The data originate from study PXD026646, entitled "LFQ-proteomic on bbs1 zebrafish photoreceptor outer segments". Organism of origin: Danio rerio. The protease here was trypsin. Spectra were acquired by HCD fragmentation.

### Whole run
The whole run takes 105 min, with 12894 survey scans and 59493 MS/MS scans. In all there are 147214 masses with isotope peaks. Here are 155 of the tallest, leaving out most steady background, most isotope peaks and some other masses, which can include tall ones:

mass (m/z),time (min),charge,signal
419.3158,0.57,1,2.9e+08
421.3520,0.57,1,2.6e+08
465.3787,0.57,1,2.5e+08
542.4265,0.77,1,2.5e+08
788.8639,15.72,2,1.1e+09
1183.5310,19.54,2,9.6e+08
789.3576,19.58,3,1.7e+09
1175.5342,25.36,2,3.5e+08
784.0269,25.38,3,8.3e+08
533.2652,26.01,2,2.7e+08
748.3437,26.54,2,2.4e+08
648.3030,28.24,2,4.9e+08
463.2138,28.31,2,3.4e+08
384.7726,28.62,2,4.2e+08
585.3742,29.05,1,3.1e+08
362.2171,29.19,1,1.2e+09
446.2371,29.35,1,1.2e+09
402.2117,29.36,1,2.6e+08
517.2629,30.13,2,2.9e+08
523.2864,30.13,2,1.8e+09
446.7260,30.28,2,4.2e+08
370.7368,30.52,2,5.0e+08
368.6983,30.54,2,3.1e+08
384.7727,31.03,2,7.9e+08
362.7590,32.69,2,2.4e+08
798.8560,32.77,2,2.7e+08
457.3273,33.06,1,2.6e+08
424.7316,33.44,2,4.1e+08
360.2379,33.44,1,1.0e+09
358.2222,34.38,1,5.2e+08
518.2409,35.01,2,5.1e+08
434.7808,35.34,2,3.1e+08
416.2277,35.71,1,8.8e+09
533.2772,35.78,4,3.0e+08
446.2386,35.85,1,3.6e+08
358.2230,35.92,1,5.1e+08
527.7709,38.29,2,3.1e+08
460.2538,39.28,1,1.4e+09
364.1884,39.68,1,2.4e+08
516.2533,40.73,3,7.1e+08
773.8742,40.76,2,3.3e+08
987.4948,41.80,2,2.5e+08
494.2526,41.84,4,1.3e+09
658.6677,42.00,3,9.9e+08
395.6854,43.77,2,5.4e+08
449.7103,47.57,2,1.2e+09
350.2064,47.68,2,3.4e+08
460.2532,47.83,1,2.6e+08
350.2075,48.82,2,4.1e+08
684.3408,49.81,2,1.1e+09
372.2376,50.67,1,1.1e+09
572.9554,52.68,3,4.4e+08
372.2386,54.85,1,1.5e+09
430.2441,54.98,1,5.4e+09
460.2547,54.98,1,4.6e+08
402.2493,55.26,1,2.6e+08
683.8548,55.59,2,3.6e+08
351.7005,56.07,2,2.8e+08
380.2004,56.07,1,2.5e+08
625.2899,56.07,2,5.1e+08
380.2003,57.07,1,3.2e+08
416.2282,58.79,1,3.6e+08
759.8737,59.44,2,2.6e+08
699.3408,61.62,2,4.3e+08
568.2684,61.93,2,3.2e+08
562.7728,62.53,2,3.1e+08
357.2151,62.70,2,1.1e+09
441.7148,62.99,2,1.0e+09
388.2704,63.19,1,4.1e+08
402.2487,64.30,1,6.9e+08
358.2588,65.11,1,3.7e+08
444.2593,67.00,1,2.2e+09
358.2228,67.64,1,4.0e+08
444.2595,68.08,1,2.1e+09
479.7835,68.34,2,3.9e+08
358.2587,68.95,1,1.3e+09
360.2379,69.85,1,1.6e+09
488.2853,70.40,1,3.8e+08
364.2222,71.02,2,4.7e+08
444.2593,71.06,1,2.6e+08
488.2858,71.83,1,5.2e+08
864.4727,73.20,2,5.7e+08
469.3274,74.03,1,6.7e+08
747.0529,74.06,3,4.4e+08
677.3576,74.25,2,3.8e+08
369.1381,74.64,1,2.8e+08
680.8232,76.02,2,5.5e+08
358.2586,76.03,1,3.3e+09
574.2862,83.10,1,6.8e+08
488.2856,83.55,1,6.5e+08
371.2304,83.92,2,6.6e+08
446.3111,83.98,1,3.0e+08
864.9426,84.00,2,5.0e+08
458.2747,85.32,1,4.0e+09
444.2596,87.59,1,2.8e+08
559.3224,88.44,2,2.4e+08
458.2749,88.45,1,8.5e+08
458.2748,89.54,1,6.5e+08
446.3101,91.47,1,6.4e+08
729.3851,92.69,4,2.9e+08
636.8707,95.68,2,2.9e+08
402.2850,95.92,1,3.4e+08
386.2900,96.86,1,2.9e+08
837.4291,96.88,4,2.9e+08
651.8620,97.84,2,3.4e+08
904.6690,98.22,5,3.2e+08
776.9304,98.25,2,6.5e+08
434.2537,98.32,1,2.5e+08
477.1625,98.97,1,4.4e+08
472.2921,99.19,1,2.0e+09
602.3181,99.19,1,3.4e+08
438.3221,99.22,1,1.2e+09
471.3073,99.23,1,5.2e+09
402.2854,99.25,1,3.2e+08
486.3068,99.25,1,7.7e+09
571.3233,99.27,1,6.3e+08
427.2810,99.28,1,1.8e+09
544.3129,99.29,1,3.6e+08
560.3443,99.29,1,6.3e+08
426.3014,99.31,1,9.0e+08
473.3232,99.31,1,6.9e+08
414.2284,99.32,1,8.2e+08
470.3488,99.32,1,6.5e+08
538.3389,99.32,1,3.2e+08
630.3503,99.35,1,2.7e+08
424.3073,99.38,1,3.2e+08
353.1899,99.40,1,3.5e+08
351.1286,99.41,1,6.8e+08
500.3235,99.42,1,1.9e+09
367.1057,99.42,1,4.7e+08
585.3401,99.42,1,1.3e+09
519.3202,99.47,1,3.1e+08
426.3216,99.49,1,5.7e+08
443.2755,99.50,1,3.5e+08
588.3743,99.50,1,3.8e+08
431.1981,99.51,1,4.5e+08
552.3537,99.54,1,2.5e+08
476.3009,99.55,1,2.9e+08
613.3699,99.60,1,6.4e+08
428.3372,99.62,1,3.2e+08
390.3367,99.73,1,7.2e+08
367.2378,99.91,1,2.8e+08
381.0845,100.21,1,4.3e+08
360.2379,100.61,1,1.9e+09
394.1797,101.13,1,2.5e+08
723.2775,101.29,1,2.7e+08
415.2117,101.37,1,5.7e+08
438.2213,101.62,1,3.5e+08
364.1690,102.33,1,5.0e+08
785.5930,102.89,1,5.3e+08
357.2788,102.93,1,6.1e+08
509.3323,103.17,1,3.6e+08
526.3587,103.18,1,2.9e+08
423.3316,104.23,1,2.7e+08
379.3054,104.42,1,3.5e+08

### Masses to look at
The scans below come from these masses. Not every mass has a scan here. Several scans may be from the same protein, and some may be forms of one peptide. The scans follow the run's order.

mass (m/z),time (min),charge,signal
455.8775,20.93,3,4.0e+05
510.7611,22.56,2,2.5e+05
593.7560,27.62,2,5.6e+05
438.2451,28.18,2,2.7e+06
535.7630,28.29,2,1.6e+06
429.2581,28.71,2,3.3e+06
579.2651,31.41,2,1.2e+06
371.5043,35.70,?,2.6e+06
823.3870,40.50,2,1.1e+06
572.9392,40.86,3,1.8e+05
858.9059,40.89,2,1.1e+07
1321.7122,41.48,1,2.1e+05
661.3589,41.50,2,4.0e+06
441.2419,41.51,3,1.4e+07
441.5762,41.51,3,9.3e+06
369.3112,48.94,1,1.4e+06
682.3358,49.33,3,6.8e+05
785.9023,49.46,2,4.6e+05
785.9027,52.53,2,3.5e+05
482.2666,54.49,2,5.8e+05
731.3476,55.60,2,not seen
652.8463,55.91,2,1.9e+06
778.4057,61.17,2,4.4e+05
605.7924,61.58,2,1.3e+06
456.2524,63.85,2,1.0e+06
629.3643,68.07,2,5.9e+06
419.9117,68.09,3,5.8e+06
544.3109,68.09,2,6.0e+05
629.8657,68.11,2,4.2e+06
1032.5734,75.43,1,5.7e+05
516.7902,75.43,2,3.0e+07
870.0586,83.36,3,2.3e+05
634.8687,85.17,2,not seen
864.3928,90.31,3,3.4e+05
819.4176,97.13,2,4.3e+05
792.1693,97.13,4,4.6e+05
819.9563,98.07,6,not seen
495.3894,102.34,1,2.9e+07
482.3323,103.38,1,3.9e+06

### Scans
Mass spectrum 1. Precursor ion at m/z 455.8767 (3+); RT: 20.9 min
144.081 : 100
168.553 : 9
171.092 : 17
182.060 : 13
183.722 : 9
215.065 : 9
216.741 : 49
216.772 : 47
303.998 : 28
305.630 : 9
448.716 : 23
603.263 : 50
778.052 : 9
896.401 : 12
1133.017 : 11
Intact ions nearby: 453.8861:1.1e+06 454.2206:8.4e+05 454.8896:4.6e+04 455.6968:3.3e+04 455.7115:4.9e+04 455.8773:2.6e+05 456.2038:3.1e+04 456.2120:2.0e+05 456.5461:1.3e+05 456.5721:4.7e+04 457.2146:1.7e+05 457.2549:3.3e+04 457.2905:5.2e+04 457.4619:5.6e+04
Putative IDs: no peptide assigned

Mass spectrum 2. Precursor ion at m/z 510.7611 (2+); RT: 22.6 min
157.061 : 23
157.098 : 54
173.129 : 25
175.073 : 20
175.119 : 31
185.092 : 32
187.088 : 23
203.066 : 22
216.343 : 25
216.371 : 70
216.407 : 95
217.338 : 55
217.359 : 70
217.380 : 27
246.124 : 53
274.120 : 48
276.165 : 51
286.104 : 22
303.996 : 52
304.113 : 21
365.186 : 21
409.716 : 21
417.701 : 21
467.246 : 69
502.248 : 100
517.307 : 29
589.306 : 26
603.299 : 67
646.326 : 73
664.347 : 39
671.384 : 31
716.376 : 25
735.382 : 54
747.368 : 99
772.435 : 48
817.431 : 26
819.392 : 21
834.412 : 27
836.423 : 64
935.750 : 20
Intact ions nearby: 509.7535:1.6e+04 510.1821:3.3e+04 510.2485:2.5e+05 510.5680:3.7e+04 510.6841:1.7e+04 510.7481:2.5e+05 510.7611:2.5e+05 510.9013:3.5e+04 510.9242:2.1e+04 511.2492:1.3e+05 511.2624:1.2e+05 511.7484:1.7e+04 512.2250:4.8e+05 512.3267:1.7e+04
Putative IDs:
  SPTAM(+15.99)QLTR: confident, 99%
From: Mitochondrial glutamate carrier 1 (slc25a22a, A0AC58IWX0)
Peak labels: a2 157.10 | y1 175.12 | b2 185.09 | y2 276.17 | y7-H2O(2+) 409.72 | y8(2+) 467.25 | parent-NH3(2+) 502.25 | y4 517.31 | y5-H2O 646.33 | y5 664.35 | y6-CH4SO 671.38 | y6 735.38 | y7-CH4SO 772.44 | y7-NH3 819.39 | y7 836.42

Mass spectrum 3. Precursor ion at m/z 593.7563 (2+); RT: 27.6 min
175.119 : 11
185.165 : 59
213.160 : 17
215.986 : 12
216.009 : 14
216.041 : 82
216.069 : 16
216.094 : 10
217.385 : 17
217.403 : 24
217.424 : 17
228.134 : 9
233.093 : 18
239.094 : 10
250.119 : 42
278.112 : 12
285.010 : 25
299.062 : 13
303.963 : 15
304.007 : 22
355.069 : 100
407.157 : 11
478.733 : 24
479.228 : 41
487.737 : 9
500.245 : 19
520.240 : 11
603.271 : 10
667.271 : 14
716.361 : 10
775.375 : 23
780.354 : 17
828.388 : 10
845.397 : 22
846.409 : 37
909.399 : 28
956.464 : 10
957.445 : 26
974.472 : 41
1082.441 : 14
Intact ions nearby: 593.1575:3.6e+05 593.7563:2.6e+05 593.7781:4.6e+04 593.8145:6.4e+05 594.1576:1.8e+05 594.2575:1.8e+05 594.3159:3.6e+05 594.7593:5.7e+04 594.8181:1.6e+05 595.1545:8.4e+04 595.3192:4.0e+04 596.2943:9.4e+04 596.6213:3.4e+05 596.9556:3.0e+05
Putative IDs:
  NYELM(+15.99)ESER: confident, 99%
From: Erlin-2 (erlin2, A3QK16)
Peak labels: y1 175.12 | a2 250.12 | b2 278.11 | b3 407.16 | b4 520.24 | y5-CH4SO 603.27 | b5 667.27 | y6-CH4SO 716.36 | y6 780.35 | y7-CH4SO 845.40 | y7 909.40

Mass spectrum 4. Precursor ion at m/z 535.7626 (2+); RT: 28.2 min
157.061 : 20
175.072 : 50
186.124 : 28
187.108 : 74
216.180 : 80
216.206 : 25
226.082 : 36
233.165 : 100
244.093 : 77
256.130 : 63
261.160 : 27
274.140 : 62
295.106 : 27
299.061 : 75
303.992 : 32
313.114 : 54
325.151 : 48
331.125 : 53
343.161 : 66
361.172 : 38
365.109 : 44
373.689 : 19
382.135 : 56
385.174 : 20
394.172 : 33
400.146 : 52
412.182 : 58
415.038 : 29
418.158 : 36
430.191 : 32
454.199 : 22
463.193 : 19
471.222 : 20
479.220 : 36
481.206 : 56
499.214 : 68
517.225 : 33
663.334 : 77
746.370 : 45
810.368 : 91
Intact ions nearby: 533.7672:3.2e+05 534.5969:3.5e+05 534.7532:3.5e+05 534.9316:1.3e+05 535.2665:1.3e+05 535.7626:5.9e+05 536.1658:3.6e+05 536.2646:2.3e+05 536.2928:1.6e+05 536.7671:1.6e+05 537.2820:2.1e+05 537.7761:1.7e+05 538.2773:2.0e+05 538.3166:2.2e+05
Putative IDs:
  LFM(+15.99)GESAATK: probable, 90%
From: NADH-ubiquinone oxidoreductase chain 5 (mt-nd5, Q9MIY0)
Peak labels: a2 233.17 | b2 261.16 | y9(2+) 479.22 | y7 663.33 | y8-CH4SO 746.37 | y8 810.37

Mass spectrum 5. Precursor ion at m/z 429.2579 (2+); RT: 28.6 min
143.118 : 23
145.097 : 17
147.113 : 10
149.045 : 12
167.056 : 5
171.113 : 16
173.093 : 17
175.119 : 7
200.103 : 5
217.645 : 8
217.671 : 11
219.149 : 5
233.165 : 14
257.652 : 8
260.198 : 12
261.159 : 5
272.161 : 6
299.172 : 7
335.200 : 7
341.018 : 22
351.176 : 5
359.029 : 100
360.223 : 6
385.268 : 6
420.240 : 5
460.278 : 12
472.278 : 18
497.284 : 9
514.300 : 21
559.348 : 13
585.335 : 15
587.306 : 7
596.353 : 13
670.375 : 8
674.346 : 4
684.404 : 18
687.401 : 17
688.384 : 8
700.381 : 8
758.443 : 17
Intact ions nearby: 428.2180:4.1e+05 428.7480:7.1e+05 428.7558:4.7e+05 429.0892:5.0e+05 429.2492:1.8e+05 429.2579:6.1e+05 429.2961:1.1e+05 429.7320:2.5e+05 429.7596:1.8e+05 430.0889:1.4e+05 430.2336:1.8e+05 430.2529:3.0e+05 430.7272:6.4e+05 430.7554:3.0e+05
Putative IDs:
  VAQVAEIK: confident, 99%
From: Erlin-2 (erlin2, A3QK16)
Peak labels: a2 143.12 | y1 147.11 | b2 171.11 | y2 260.20 | b3 299.17 | y6-H2O(2+) 335.20 | y4 460.28 | y5 559.35 | y6-NH3 670.38 | y6 687.40 | y7 758.44

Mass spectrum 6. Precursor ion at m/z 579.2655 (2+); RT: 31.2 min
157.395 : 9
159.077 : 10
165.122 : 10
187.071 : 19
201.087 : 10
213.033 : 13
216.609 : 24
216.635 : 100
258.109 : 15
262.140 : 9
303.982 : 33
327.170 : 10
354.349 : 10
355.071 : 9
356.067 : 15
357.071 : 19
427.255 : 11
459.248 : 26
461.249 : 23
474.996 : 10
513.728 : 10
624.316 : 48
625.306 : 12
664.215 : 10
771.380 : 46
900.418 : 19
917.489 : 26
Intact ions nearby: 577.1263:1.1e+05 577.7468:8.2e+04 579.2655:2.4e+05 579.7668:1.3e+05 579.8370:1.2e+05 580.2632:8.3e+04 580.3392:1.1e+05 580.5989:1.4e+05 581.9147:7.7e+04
Putative IDs:
  ADAEFYSAQR: confident, 99%
From: Erlin-2 (erlin2, A3QK16)
Peak labels: a2 159.08 | b2 187.07 | b3 258.11 | y4 461.25 | y5 624.32 | y6 771.38 | y7 900.42

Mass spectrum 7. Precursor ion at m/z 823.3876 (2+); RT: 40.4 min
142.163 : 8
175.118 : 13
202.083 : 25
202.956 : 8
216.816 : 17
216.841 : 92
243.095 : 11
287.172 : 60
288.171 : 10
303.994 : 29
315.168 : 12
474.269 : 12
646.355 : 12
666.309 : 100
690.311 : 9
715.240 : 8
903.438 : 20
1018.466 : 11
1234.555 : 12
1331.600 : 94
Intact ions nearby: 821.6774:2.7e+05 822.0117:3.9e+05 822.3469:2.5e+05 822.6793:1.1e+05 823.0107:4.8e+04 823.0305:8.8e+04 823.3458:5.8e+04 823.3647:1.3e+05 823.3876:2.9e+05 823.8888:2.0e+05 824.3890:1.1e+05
Putative IDs:
  SGGIPTDDEQATGLER: confident, 99%
From: Cytochrome c oxidase subunit 5B, mitochondrial (cox5bb, A0AB13A3X0)
Peak labels: y1 175.12 | b3 202.08 | a4 287.17 | b4 315.17 | y4 474.27 | y6 646.36 | y12(2+) 666.31 | y8 903.44 | y9 1018.47 | y11 1234.56 | y12 1331.60

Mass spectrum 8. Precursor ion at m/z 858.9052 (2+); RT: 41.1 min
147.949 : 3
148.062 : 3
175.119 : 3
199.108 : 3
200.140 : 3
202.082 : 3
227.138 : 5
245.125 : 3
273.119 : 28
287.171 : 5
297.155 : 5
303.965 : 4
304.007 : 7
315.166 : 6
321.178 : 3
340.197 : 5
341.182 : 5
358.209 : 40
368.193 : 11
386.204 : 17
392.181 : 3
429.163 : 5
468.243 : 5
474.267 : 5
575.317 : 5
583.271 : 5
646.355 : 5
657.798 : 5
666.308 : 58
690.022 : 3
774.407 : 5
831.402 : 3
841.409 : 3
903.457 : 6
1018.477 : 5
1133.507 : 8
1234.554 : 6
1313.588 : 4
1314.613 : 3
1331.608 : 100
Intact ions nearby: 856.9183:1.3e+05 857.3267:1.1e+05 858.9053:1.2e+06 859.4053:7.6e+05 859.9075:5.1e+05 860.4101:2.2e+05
Against scan 7, this peptide measures about 71.04 Da heavier. Shared peaks include that scan's y1, y4, y6, y8, y9, y11, y12 and y12(2+). Shifted by that mass: that scan's b3 to 273.12 (b4 here), b4 to 386.20 (b5 here).
Putative IDs:
  ASGGIPTDDEQATGLER: confident, 99%
From: Cytochrome c oxidase subunit 5B, mitochondrial (cox5bb, A0AB13A3X0)
Peak labels: y1 175.12 | int PT 199.11 | int SGG 202.08 | a4 245.13 | b4 273.12 | int SGGI 315.17 | a5 358.21 | b5-H2O 368.19 | b5 386.20 | int PTDD 429.16 | y4 474.27 | y5 575.32 | y6 646.36 | y12-NH3(2+) 657.80 | y12(2+) 666.31 | y7 774.41 | y8 903.46 | y9 1018.48 | y10 1133.51 | y11 1234.55 | y12-H2O 1313.59 | y12 1331.61

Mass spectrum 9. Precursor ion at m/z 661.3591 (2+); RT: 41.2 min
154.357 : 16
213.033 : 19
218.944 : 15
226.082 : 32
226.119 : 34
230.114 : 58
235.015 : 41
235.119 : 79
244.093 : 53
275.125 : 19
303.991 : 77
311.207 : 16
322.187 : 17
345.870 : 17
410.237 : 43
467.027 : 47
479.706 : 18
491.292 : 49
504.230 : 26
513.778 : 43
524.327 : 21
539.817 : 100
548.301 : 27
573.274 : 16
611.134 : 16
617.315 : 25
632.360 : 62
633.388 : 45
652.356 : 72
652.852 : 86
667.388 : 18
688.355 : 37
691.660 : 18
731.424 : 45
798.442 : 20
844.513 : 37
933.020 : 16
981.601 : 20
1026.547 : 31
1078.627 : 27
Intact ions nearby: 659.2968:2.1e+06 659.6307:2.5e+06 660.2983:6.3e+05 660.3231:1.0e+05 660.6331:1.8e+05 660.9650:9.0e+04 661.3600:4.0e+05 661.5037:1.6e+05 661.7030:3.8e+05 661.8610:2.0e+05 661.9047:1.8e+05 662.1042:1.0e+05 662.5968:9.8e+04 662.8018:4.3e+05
Putative IDs:
  QDPHIVPSISTK: probable, 90%
From: Cytochrome c oxidase subunit 5B, mitochondrial (cox5bb, A0AB13A3X0)
Peak labels: b2-H2O 226.08 | b2 244.09 | y9(2+) 491.29 | y10(2+) 539.82 | b5-H2O 573.27 | y6 632.36 | parent-H2O(2+) 652.36 | parent-NH3(2+) 652.85 | y7 731.42 | y8 844.51 | y10 1078.63

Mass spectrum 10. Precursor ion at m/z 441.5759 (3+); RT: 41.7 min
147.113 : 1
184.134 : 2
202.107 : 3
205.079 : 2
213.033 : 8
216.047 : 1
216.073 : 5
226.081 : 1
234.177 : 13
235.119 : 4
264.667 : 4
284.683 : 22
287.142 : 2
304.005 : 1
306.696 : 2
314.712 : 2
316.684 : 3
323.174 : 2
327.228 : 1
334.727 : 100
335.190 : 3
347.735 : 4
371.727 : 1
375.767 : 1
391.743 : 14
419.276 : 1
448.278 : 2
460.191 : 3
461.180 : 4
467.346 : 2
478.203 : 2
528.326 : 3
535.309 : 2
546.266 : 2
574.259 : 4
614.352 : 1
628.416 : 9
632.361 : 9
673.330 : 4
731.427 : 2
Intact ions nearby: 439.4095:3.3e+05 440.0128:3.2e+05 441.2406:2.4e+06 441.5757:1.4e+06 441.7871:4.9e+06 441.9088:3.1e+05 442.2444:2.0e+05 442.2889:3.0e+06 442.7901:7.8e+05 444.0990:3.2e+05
Putative IDs:
  QDPHIVPSISTK picked at isotope +1: confident, 99%
From: Cytochrome c oxidase subunit 5B, mitochondrial (cox5bb, A0AB13A3X0)
Peak labels: y1 147.11 | b2-H2O 226.08 | b5-H2O(2+) 287.14 | y6(2+) 316.68 | y3 335.19 | y4 448.28 | b4-H2O 460.19 | b4-NH3 461.18 | b4 478.20 | y5 535.31 | b5-NH3 574.26 | y6-H2O 614.35 | y6 632.36 | b6-NH3 673.33 | y7 731.43

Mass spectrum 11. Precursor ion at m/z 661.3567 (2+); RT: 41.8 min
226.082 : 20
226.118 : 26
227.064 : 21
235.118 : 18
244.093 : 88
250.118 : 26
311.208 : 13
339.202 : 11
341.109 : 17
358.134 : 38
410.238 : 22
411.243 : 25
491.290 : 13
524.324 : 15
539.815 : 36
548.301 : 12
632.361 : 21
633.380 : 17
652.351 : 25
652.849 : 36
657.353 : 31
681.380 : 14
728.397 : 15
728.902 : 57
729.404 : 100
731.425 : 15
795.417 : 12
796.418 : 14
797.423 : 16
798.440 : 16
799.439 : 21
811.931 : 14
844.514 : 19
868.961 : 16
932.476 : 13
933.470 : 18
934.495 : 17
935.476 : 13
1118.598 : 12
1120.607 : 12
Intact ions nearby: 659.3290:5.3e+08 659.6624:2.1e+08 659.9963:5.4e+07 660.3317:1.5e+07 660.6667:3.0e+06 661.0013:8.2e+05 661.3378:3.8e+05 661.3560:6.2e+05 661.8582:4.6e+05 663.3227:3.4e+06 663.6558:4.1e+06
The same precursor as scan 9. Shared peaks include that scan's b2, y6, y7, y8, y9(2+) and y10(2+).
Putative IDs:
  QDPHIVPSISTK: probable, 90%
From: Cytochrome c oxidase subunit 5B, mitochondrial (cox5bb, A0AB13A3X0)
Peak labels: b2-H2O 226.08 | b2-NH3 227.06 | b2 244.09 | y9(2+) 491.29 | y10(2+) 539.82 | y6 632.36 | parent-H2O(2+) 652.35 | parent-NH3(2+) 652.85 | y7 731.43 | y8 844.51

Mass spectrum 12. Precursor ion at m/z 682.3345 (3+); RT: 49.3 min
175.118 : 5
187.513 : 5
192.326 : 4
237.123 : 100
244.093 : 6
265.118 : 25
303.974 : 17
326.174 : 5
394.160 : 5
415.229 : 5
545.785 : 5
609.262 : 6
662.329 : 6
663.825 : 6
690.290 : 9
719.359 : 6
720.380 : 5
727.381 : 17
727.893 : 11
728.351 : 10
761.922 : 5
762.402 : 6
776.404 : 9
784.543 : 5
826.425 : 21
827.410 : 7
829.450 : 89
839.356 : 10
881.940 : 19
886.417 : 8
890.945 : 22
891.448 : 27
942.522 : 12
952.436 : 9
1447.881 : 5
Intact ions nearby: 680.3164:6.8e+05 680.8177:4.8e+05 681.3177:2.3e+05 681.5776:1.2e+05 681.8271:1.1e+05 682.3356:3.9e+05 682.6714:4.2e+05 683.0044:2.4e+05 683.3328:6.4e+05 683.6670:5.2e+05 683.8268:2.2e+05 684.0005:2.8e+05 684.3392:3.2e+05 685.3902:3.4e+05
Putative IDs:
  TYETIDENHIPTNTIQR: probable, 90%
From: NADH-ubiquinone oxidoreductase chain 5 (mt-nd5, Q9MIY0)
Peak labels: y1 175.12 | a2 237.12 | int EN 244.09 | b2 265.12 | b3 394.16 | y7(2+) 415.23 | y12(2+) 719.36 | y14(2+) 826.43 | y7 829.45 | y15-H2O(2+) 881.94 | y15(2+) 890.95 | y15(2+) M+1 891.45

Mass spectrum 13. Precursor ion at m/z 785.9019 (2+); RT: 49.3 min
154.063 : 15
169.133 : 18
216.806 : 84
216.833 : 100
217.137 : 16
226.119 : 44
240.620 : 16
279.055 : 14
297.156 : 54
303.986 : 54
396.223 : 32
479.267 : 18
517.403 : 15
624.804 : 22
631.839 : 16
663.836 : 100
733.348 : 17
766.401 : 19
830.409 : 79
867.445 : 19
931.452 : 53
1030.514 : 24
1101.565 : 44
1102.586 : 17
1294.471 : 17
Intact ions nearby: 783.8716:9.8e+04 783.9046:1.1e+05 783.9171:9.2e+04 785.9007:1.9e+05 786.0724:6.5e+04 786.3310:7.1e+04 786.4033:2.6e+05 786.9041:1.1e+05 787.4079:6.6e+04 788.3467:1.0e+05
Putative IDs:
  LMPQAVTPGGPVEM(+15.99)K: probable, 90%
From: Mitochondrial glutamate carrier 1 (slc25a22a, A0AC58IWX0)
Peak labels: a2 217.14 | int PQA 297.16 | int PQAV 396.22 | y13-CH4SO(2+) 631.84 | y13(2+) 663.84 | y7 733.35 | y8-CH4SO 766.40 | y8 830.41 | y9 931.45 | y10 1030.51 | y11 1101.57

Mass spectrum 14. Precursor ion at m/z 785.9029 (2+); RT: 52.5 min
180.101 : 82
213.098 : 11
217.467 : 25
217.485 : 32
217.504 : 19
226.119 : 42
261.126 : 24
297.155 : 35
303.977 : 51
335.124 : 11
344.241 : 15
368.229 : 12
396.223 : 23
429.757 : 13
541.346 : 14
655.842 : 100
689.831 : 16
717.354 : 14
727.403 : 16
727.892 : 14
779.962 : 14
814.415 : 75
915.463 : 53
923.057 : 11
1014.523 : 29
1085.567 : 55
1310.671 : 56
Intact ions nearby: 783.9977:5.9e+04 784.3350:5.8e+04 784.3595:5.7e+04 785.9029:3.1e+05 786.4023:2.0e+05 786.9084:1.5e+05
Putative IDs:
  LM(+15.99)PQAVTPGGPVEMK: probable, 90%
From: Mitochondrial glutamate carrier 1 (slc25a22a, A0AC58IWX0)
Peak labels: int PQ 226.12 | b2 261.13 | int PQA 297.16 | int PQAV 396.22 | y13(2+) 655.84 | y7 717.35 | y8 814.42 | y9 915.46 | y10 1014.52 | y11 1085.57 | y13 1310.67

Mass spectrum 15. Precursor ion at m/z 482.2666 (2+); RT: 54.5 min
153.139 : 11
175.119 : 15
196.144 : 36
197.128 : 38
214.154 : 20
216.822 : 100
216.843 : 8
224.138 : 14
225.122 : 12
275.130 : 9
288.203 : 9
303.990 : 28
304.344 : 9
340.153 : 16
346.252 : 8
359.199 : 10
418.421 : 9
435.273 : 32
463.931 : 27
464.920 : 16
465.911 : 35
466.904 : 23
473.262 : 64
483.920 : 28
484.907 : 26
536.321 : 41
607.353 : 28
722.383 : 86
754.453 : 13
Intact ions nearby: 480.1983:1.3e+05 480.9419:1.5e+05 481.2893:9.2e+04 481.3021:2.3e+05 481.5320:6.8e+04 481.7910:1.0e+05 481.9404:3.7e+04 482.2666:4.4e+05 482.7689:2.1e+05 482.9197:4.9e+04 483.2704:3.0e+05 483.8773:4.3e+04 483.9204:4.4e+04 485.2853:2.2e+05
Putative IDs:
  QIDATFIR: confident, 99%
From: Protein phosphatase 1 regulatory subunit 7 (ppp1r7, Q32PL1)
Peak labels: y1 175.12 | a2 214.15 | b2-H2O 224.14 | b2-NH3 225.12 | y2 288.20 | b3-NH3 340.15 | y3 435.27 | parent-H2O(2+) 473.26 | y4 536.32 | y5 607.35 | y6 722.38

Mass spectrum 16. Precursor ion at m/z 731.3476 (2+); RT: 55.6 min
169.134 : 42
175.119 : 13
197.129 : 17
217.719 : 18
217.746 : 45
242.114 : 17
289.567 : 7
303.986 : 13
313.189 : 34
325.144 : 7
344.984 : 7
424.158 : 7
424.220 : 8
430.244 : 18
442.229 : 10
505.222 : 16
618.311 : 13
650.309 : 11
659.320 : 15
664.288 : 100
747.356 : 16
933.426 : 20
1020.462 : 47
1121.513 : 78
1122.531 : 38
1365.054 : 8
Putative IDs:
  SGPVTSWELDNEK: confident, 99%
From: Bardet-Biedl syndrome 7 protein homolog (bbs7, Q08C18)
Peak labels: int PV-CO 169.13 | int PV 197.13 | b3 242.11 | b5-H2O 424.22 | b5 442.23 | y4 505.22 | y5 618.31 | y11-H2O(2+) 650.31 | y11(2+) 659.32 | y6 747.36 | y7 933.43 | y8 1020.46 | y9 1121.51

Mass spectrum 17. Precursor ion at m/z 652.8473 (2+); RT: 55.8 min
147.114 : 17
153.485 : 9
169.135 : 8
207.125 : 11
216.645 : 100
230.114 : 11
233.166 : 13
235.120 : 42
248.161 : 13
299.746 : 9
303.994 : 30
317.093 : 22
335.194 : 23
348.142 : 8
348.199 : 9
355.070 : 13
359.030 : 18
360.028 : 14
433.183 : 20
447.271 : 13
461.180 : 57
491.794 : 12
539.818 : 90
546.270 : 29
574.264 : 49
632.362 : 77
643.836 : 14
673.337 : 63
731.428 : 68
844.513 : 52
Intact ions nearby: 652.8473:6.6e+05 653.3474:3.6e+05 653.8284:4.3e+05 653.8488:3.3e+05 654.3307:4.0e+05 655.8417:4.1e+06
Against scan 11, the neutral mass is about 17.02 Da lighter. The peaks in common include scan 11's y6, y7, y8 and y10(2+).
Putative IDs:
  (-17.03)-QDPHIVPSISTK: confident, 99%
From: Cytochrome c oxidase subunit 5B, mitochondrial (cox5bb, A0AB13A3X0)
Peak labels: y1 147.11 | int PH-CO 207.13 | int PH 235.12 | y2 248.16 | y3 335.19 | a4 433.18 | int PHIV 447.27 | b4 461.18 | y10(2+) 539.82 | a5 546.27 | b5 574.26 | y6 632.36 | parent-H2O(2+) 643.84 | b6 673.34 | y7 731.43 | y8 844.51

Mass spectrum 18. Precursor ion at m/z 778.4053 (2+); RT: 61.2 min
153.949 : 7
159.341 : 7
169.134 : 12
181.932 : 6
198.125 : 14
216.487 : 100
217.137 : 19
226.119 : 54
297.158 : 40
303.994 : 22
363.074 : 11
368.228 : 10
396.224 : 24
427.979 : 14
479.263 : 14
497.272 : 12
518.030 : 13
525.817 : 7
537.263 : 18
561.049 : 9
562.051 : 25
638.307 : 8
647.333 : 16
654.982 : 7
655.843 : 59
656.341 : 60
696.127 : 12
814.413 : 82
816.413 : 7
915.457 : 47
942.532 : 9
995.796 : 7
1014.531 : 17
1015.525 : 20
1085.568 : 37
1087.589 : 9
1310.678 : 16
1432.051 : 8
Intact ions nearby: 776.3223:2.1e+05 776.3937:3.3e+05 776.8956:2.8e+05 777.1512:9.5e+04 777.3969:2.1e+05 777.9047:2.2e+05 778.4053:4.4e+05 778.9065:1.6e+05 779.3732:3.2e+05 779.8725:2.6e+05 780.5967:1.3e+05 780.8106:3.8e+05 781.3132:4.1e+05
Putative IDs:
  LMPQAVTPGGPVEMK picked at isotope +1: probable, 90%
From: Mitochondrial glutamate carrier 1 (slc25a22a, A0AC58IWX0)
Peak labels: a2 217.14 | int PQA 297.16 | int PQAV 396.22 | int PQAVT 497.27 | y13-NH3(2+) 647.33 | y13(2+) 655.84 | y13(2+) M+1 656.34 | y8 814.41 | y9 915.46 | y10 1014.53 | y11 1085.57 | y13 1310.68

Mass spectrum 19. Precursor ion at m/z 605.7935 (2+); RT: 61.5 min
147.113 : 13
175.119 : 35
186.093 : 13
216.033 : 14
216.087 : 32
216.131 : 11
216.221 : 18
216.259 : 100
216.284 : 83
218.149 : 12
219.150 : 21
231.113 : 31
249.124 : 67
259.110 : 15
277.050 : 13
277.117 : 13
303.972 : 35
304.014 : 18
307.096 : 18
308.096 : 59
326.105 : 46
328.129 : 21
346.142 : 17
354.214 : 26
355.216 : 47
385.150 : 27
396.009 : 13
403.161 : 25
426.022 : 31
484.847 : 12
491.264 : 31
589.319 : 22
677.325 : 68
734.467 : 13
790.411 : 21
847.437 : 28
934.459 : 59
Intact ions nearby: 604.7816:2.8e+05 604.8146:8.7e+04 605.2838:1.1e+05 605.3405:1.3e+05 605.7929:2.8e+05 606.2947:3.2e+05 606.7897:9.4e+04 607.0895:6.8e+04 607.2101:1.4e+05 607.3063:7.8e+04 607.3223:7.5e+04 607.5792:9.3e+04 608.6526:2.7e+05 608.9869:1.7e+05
Putative IDs:
  EFSGLADC(+57.02)LAK: confident, 99%
From: ADP/ATP translocase (slc25a6, B0S730)
Peak labels: y1 147.11 | y2 218.15 | a2 249.12 | b2-H2O 259.11 | b2 277.12 | b3-H2O 346.14 | b4-H2O 403.16 | y4 491.26 | y6 677.33 | y7 790.41 | y8 847.44 | y9 934.46

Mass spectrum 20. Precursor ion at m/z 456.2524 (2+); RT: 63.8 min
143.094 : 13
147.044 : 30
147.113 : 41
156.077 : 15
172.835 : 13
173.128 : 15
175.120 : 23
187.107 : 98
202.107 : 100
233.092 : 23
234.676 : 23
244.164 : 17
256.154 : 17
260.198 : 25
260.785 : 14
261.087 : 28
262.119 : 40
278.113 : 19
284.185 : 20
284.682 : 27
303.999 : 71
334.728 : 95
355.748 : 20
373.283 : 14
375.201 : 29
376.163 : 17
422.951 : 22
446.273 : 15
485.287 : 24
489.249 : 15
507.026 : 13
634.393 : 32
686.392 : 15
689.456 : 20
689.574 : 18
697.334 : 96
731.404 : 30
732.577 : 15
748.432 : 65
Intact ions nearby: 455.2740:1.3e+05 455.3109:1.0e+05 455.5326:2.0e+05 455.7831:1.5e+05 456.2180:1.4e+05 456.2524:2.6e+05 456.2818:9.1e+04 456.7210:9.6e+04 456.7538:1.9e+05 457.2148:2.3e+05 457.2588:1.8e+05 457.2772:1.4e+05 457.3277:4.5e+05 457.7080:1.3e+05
Putative IDs:
  YNFNIIK: confident, 99%
From: Peripherin 2-like b (prph2lb, A9JRF5)
Peak labels: y1 147.11 | y4(2+) 244.16 | y2 260.20 | b2-NH3 261.09 | b2 278.11 | y3 373.28 | int FNI 375.20 | int NFN 376.16 | int NFNI 489.25 | y5 634.39 | y6-NH3 731.40 | y6 748.43

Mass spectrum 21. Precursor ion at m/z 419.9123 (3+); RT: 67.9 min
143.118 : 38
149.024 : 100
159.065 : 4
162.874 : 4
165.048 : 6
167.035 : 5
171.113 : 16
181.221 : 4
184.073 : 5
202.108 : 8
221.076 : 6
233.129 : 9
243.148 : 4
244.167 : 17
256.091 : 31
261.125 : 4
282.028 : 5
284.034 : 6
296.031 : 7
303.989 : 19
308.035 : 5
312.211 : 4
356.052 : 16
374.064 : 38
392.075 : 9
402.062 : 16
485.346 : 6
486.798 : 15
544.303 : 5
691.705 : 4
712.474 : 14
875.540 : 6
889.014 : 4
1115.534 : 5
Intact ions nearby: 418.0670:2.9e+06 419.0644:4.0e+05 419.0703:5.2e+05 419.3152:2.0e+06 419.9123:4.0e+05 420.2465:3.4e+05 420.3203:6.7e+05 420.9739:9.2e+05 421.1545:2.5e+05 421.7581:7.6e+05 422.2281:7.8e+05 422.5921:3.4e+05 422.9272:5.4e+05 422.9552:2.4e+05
Putative IDs:
  GLDPYNILKPK: confident, 99%
From: Cytochrome c oxidase subunit 5B, mitochondrial (cox5bb, A0AB13A3X0)
Peak labels: a2 143.12 | b2 171.11 | y2 244.17 | y4 485.35 | y8(2+) 486.80 | y6 712.47 | y7 875.54

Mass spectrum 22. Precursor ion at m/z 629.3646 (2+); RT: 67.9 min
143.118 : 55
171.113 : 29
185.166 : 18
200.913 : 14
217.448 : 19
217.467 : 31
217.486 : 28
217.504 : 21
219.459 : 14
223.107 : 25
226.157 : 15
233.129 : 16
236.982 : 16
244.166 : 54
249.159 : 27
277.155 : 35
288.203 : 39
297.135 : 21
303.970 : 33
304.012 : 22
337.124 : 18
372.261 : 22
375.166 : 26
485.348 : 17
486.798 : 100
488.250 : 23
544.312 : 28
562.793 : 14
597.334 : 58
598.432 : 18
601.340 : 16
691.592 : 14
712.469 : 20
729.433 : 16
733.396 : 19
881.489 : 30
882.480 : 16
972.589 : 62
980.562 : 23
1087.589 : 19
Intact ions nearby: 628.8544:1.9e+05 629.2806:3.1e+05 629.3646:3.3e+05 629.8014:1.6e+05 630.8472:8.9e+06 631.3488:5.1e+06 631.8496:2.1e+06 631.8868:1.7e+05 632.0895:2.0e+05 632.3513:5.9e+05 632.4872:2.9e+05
Same neutral mass as scan 21, at another charge and at about the same time. The peaks in common include that scan's b2, y2, y4, y6 and y8(2+).
Putative IDs:
  GLDPYNILKPK: confident, 99%
From: Cytochrome c oxidase subunit 5B, mitochondrial (cox5bb, A0AB13A3X0)
Peak labels: a2 143.12 | b2 171.11 | y2-H2O 226.16 | y2 244.17 | y3 372.26 | int PYN 375.17 | y4 485.35 | y8(2+) 486.80 | int PYNI 488.25 | y9(2+) 544.31 | y5 598.43 | y6 712.47 | int PYNILK 729.43 | y8 972.59

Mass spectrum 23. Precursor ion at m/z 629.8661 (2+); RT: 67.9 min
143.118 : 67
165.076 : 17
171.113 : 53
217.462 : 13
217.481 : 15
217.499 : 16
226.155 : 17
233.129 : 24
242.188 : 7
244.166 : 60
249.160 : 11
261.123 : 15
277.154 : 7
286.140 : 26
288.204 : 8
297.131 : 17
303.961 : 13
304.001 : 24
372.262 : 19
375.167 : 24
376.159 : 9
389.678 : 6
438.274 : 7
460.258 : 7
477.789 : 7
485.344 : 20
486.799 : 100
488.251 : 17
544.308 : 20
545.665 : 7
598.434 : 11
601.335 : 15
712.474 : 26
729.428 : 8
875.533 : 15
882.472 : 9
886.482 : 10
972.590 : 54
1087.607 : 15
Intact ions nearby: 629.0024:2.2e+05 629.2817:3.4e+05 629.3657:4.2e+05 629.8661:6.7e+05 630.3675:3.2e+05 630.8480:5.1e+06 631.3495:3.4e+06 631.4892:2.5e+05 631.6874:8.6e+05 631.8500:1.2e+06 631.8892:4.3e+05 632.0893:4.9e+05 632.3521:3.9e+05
Putative IDs:
  GLDPYNILKPK picked at isotope +1: confident, 99%
From: Cytochrome c oxidase subunit 5B, mitochondrial (cox5bb, A0AB13A3X0)
Peak labels: a2 143.12 | b2 171.11 | y2-H2O 226.16 | int PY-CO 233.13 | int LK 242.19 | y2 244.17 | int PY 261.12 | b3 286.14 | y3 372.26 | int PYN 375.17 | y7(2+) 438.27 | y4 485.34 | y8(2+) 486.80 | int PYNI 488.25 | y9(2+) 544.31 | y5 598.43 | int PYNIL 601.34 | y6 712.47 | int PYNILK 729.43 | y7 875.53 | b8 886.48 | y8 972.59 | y9 1087.61

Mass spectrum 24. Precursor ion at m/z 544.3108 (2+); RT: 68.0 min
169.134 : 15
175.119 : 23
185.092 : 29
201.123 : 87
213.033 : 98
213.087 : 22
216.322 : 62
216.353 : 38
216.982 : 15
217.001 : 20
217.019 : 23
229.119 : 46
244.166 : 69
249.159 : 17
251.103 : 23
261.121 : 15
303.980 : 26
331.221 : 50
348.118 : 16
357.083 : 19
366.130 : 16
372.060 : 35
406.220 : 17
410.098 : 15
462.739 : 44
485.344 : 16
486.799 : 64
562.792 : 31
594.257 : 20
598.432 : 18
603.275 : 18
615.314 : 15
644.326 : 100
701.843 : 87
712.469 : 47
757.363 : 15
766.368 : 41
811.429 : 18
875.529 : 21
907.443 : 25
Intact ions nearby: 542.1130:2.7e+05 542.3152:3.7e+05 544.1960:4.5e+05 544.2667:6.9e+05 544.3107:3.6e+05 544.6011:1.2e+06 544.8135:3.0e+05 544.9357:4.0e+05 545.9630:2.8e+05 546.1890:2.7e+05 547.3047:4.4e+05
Relative to scan 22, the neutral mass is about 170.11 Da lighter. The two peak together, so the shorter may have broken off the longer in the ion source. The peaks in common include that scan's y2, y4, y5, y6 and y8(2+).
Putative IDs:
  DPYNILKPK: confident, 99%
From: Cytochrome c oxidase subunit 5B, mitochondrial (cox5bb, A0AB13A3X0)
Peak labels: a2 185.09 | b2 213.09 | y2 244.17 | b8-NH3(2+) 462.74 | y4 485.34 | y8(2+) 486.80 | y5 598.43 | b5 603.28 | y6 712.47 | y7 875.53

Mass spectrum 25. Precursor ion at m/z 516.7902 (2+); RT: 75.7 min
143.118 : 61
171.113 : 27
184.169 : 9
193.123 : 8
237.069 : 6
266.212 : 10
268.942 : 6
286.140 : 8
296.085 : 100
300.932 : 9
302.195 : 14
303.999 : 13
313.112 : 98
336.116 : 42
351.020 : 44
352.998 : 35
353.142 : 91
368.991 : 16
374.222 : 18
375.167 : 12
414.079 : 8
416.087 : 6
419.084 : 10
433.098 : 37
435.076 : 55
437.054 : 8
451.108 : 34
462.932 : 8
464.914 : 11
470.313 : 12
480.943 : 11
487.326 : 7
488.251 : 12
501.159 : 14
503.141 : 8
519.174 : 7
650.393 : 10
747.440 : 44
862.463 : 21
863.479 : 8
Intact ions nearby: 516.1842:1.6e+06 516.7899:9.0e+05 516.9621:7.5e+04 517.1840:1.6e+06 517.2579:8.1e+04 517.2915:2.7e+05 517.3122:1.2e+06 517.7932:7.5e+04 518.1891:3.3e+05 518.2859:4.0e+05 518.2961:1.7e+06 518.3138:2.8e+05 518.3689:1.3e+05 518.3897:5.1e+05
Relative to scan 22, the neutral mass is about 225.15 Da lighter. Shared peaks include that scan's b2. Moved by the same mass, divided by the ion's charge: that scan's y6 to 487.33 (y4 here), y8 to 747.44 (y6 here), y8(2+) to 374.22 (y6(2+) here).
Putative IDs:
  GLDPYNILK: confident, 98%
From: Cytochrome c oxidase subunit 5B, mitochondrial (cox5bb, A0AB13A3X0)
Peak labels: a2 143.12 | b2 171.11 | b3 286.14 | y6(2+) 374.22 | int PYN 375.17 | y4 487.33 | int PYNI 488.25 | y5 650.39 | y6 747.44 | y7 862.46

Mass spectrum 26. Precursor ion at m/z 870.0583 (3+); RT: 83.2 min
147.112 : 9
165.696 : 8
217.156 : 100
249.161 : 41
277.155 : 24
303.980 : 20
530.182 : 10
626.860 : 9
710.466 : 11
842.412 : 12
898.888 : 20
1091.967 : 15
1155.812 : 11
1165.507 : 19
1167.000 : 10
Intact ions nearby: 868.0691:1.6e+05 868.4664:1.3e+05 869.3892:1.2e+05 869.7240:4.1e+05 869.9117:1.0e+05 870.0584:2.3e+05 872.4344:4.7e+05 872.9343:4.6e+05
Putative IDs:
  IYFGSEIPHMFM(+15.99)DSGPGSSSSAASK picked at isotope +2: unlikely, 35%
  IYFGSEIPHM(+15.99)FMDSGPGSSSSAASK picked at isotope +2: unlikely, 25%
The peaks do not settle the modification site.
From: Erlin-2 (erlin2, A3QK16), if the peptide is right
Peak labels under the best match: y1 147.11 | a2 249.16 | b2 277.16 | y18(2+) 898.89 | y22(2+) 1091.97 | y23(2+) 1165.51

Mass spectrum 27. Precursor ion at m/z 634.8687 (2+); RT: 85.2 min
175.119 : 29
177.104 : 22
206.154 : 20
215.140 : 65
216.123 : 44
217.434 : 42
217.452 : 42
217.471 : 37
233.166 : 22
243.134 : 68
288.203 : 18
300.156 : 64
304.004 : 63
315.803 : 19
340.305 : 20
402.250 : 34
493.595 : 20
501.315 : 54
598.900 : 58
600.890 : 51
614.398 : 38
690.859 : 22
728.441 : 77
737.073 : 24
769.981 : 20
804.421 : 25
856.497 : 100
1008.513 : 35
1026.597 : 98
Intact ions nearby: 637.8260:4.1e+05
Putative IDs:
  LEGLQNLVNLR: confident, 99%
From: Protein phosphatase 1 regulatory subunit 7 (ppp1r7, Q32PL1)
Peak labels: y1 175.12 | a2 215.14 | b2 243.13 | y2 288.20 | b3 300.16 | y3 402.25 | y4 501.32 | y5 614.40 | y6 728.44 | y7 856.50 | y9 1026.60

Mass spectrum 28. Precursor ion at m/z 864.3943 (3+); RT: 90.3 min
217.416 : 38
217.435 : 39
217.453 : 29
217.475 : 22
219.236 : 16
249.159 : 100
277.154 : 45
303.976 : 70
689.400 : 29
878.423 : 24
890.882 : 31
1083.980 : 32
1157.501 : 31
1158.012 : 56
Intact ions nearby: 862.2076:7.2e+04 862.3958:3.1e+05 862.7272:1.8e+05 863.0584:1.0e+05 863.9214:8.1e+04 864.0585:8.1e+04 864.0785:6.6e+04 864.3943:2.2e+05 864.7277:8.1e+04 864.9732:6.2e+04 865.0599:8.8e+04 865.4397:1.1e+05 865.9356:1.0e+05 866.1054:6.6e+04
Putative IDs:
  IYFGSEIPHMFMDSGPGSSSSAASK picked at isotope +1: possible, 60%
From: Erlin-2 (erlin2, A3QK16), if the peptide is right
Peak labels: a2 249.16 | b2 277.15 | y10 878.42 | y18(2+) 890.88 | y22(2+) 1083.98 | y23(2+) 1157.50 | y23(2+) M+1 1158.01

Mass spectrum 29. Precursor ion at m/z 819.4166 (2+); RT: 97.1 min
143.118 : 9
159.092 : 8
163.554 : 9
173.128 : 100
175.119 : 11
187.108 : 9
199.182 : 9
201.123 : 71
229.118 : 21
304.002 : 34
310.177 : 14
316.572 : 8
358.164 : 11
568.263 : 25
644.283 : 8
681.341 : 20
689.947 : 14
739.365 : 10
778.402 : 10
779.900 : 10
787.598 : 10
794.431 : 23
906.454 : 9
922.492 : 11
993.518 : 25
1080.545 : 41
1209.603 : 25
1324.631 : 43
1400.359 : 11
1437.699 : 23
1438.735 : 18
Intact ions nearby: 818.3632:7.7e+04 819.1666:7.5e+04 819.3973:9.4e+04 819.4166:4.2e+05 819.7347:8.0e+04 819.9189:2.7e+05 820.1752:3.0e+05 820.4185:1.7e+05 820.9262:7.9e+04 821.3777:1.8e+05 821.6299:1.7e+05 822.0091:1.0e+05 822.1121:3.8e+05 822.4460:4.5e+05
Putative IDs:
  SILDESAQLLEEYK: confident, 99%
From: Bardet-Biedl syndrome 7 protein homolog (bbs7, Q08C18)
Peak labels: a2 173.13 | b2 201.12 | int LD 229.12 | y2 310.18 | int LDE 358.16 | y4 568.26 | y5 681.34 | y6 794.43 | y7 922.49 | y8 993.52 | y9 1080.55 | y10 1209.60 | y11 1324.63 | y12 1437.70

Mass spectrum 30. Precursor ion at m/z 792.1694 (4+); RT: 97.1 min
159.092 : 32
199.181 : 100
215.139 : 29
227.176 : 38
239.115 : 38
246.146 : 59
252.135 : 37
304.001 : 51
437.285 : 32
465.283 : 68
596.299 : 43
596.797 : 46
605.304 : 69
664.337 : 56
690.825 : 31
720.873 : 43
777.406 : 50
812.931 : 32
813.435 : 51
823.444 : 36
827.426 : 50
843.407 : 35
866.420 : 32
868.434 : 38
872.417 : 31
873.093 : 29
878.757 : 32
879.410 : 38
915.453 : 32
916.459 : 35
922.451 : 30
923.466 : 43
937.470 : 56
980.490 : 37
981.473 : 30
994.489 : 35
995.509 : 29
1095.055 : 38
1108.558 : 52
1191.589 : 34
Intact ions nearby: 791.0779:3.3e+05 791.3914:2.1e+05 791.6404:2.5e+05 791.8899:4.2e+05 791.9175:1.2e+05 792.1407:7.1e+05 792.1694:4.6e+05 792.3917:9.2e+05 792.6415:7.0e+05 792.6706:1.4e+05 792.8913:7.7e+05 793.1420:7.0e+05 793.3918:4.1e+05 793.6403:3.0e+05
Putative IDs:
  ILHTAWHPQENIIAVATTNNLYIFQEK picked at isotope +1: probable, 90%
From: Serine/threonine-protein phosphatase 2A 55 kDa regulatory subunit B (ppp2r2ab, Q6PGU9)
Peak labels: immonium W 159.09 | a2 199.18 | b2 227.18 | a4 437.29 | b4 465.28 | b11(2+) 664.34 | b12(2+) 720.87 | b13(2+) 777.41 | b14(2+) 812.93 | b14(2+) M+1 813.44 | y6 827.43

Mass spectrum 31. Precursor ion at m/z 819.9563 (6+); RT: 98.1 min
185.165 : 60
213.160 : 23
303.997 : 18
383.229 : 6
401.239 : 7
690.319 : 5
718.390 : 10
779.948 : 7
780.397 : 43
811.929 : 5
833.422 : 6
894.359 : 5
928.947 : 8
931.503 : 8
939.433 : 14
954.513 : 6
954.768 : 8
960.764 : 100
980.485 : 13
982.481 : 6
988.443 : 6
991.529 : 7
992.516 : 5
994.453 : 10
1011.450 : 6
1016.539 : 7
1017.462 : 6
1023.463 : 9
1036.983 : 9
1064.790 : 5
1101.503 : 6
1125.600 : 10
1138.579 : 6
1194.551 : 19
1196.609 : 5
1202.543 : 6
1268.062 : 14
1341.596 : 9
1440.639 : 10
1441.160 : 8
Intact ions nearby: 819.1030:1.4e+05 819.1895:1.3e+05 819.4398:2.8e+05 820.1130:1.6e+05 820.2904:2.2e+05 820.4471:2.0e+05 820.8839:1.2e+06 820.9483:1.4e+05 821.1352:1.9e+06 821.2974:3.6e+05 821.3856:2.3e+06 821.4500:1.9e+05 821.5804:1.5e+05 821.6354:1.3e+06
Putative IDs: unassigned

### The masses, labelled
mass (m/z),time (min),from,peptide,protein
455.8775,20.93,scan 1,unassigned,-
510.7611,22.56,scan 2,SPTAM(+15.99)QLTR,slc25a22a
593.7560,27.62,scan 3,NYELM(+15.99)ESER,erlin2
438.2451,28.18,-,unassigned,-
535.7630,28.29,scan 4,LFM(+15.99)GESAATK,mt-nd5
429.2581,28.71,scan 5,VAQVAEIK,erlin2
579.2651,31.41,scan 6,ADAEFYSAQR,erlin2
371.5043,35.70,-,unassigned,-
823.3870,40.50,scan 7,SGGIPTDDEQATGLER,cox5bb
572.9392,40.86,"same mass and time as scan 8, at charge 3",ASGGIPTDDEQATGLER,cox5bb
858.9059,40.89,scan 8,ASGGIPTDDEQATGLER,cox5bb
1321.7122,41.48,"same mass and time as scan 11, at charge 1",QDPHIVPSISTK,cox5bb
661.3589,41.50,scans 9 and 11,QDPHIVPSISTK,cox5bb
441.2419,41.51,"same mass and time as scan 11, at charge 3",QDPHIVPSISTK,cox5bb
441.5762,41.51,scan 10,QDPHIVPSISTK picked at isotope +1,cox5bb
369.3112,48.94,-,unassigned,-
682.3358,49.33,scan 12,TYETIDENHIPTNTIQR,mt-nd5
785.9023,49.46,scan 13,LMPQAVTPGGPVEM(+15.99)K,slc25a22a
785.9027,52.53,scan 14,LM(+15.99)PQAVTPGGPVEMK,slc25a22a
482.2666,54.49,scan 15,QIDATFIR,ppp1r7
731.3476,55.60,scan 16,SGPVTSWELDNEK,bbs7
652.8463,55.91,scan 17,(-17.03)-QDPHIVPSISTK,cox5bb
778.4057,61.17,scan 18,LMPQAVTPGGPVEMK picked at isotope +1,slc25a22a
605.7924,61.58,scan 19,EFSGLADC(+57.02)LAK,slc25a6
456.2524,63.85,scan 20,YNFNIIK,prph2lb
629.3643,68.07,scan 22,GLDPYNILKPK,cox5bb
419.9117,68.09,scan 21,GLDPYNILKPK,cox5bb
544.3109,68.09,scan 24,DPYNILKPK,cox5bb
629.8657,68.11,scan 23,GLDPYNILKPK picked at isotope +1,cox5bb
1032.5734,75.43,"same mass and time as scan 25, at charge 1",GLDPYNILK,cox5bb
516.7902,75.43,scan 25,GLDPYNILK,cox5bb
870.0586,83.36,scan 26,IYFGSEIPHMFM(+15.99)DSGPGSSSSAASK picked at isotope +2 (only a guess),"erlin2, if the peptide is right"
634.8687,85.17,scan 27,LEGLQNLVNLR,ppp1r7
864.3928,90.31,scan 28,IYFGSEIPHMFMDSGPGSSSSAASK picked at isotope +1 (uncertain),"erlin2, if the peptide is right"
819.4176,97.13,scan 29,SILDESAQLLEEYK,bbs7
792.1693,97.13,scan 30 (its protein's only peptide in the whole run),ILHTAWHPQENIIAVATTNNLYIFQEK picked at isotope +1,ppp2r2ab (rests on one peptide)
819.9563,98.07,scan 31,unassigned,-
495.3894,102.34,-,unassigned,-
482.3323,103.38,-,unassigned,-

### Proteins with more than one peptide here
- Scans 2, 13, 14 and 18: 2 peptides of Mitochondrial glutamate carrier 1 (slc25a22a, A0AC58IWX0). These scans cover residues 143-166 of its 314 residues.
- Scans 3, 5 and 6: 3 peptides of Erlin-2 (erlin2, A3QK16). These scans cover residues 181-189, 220-227 and 257-266 of its 331 residues. Scans 26 and 28 may belong here too.
- Scans 4 and 12: 2 peptides of NADH-ubiquinone oxidoreductase chain 5 (mt-nd5, Q9MIY0). These scans cover residues 440-456 and 542-551 of its 606 residues.
- Scans 7, 8, 9, 10, 11, 17, 21, 22, 23, 24 and 25: 6 peptides of Cytochrome c oxidase subunit 5B, mitochondrial (cox5bb, A0AB13A3X0). These scans cover residues 31-47, 56-66 and 73-84 of its 127 residues.
- Scans 15 and 27: 2 peptides of Protein phosphatase 1 regulatory subunit 7 (ppp1r7, Q32PL1). These scans cover residues 230-240 and 337-344 of its 345 residues.
- Scans 16 and 29: 2 peptides of Bardet-Biedl syndrome 7 protein homolog (bbs7, Q08C18). These scans cover residues 224-236 and 648-661 of its 715 residues.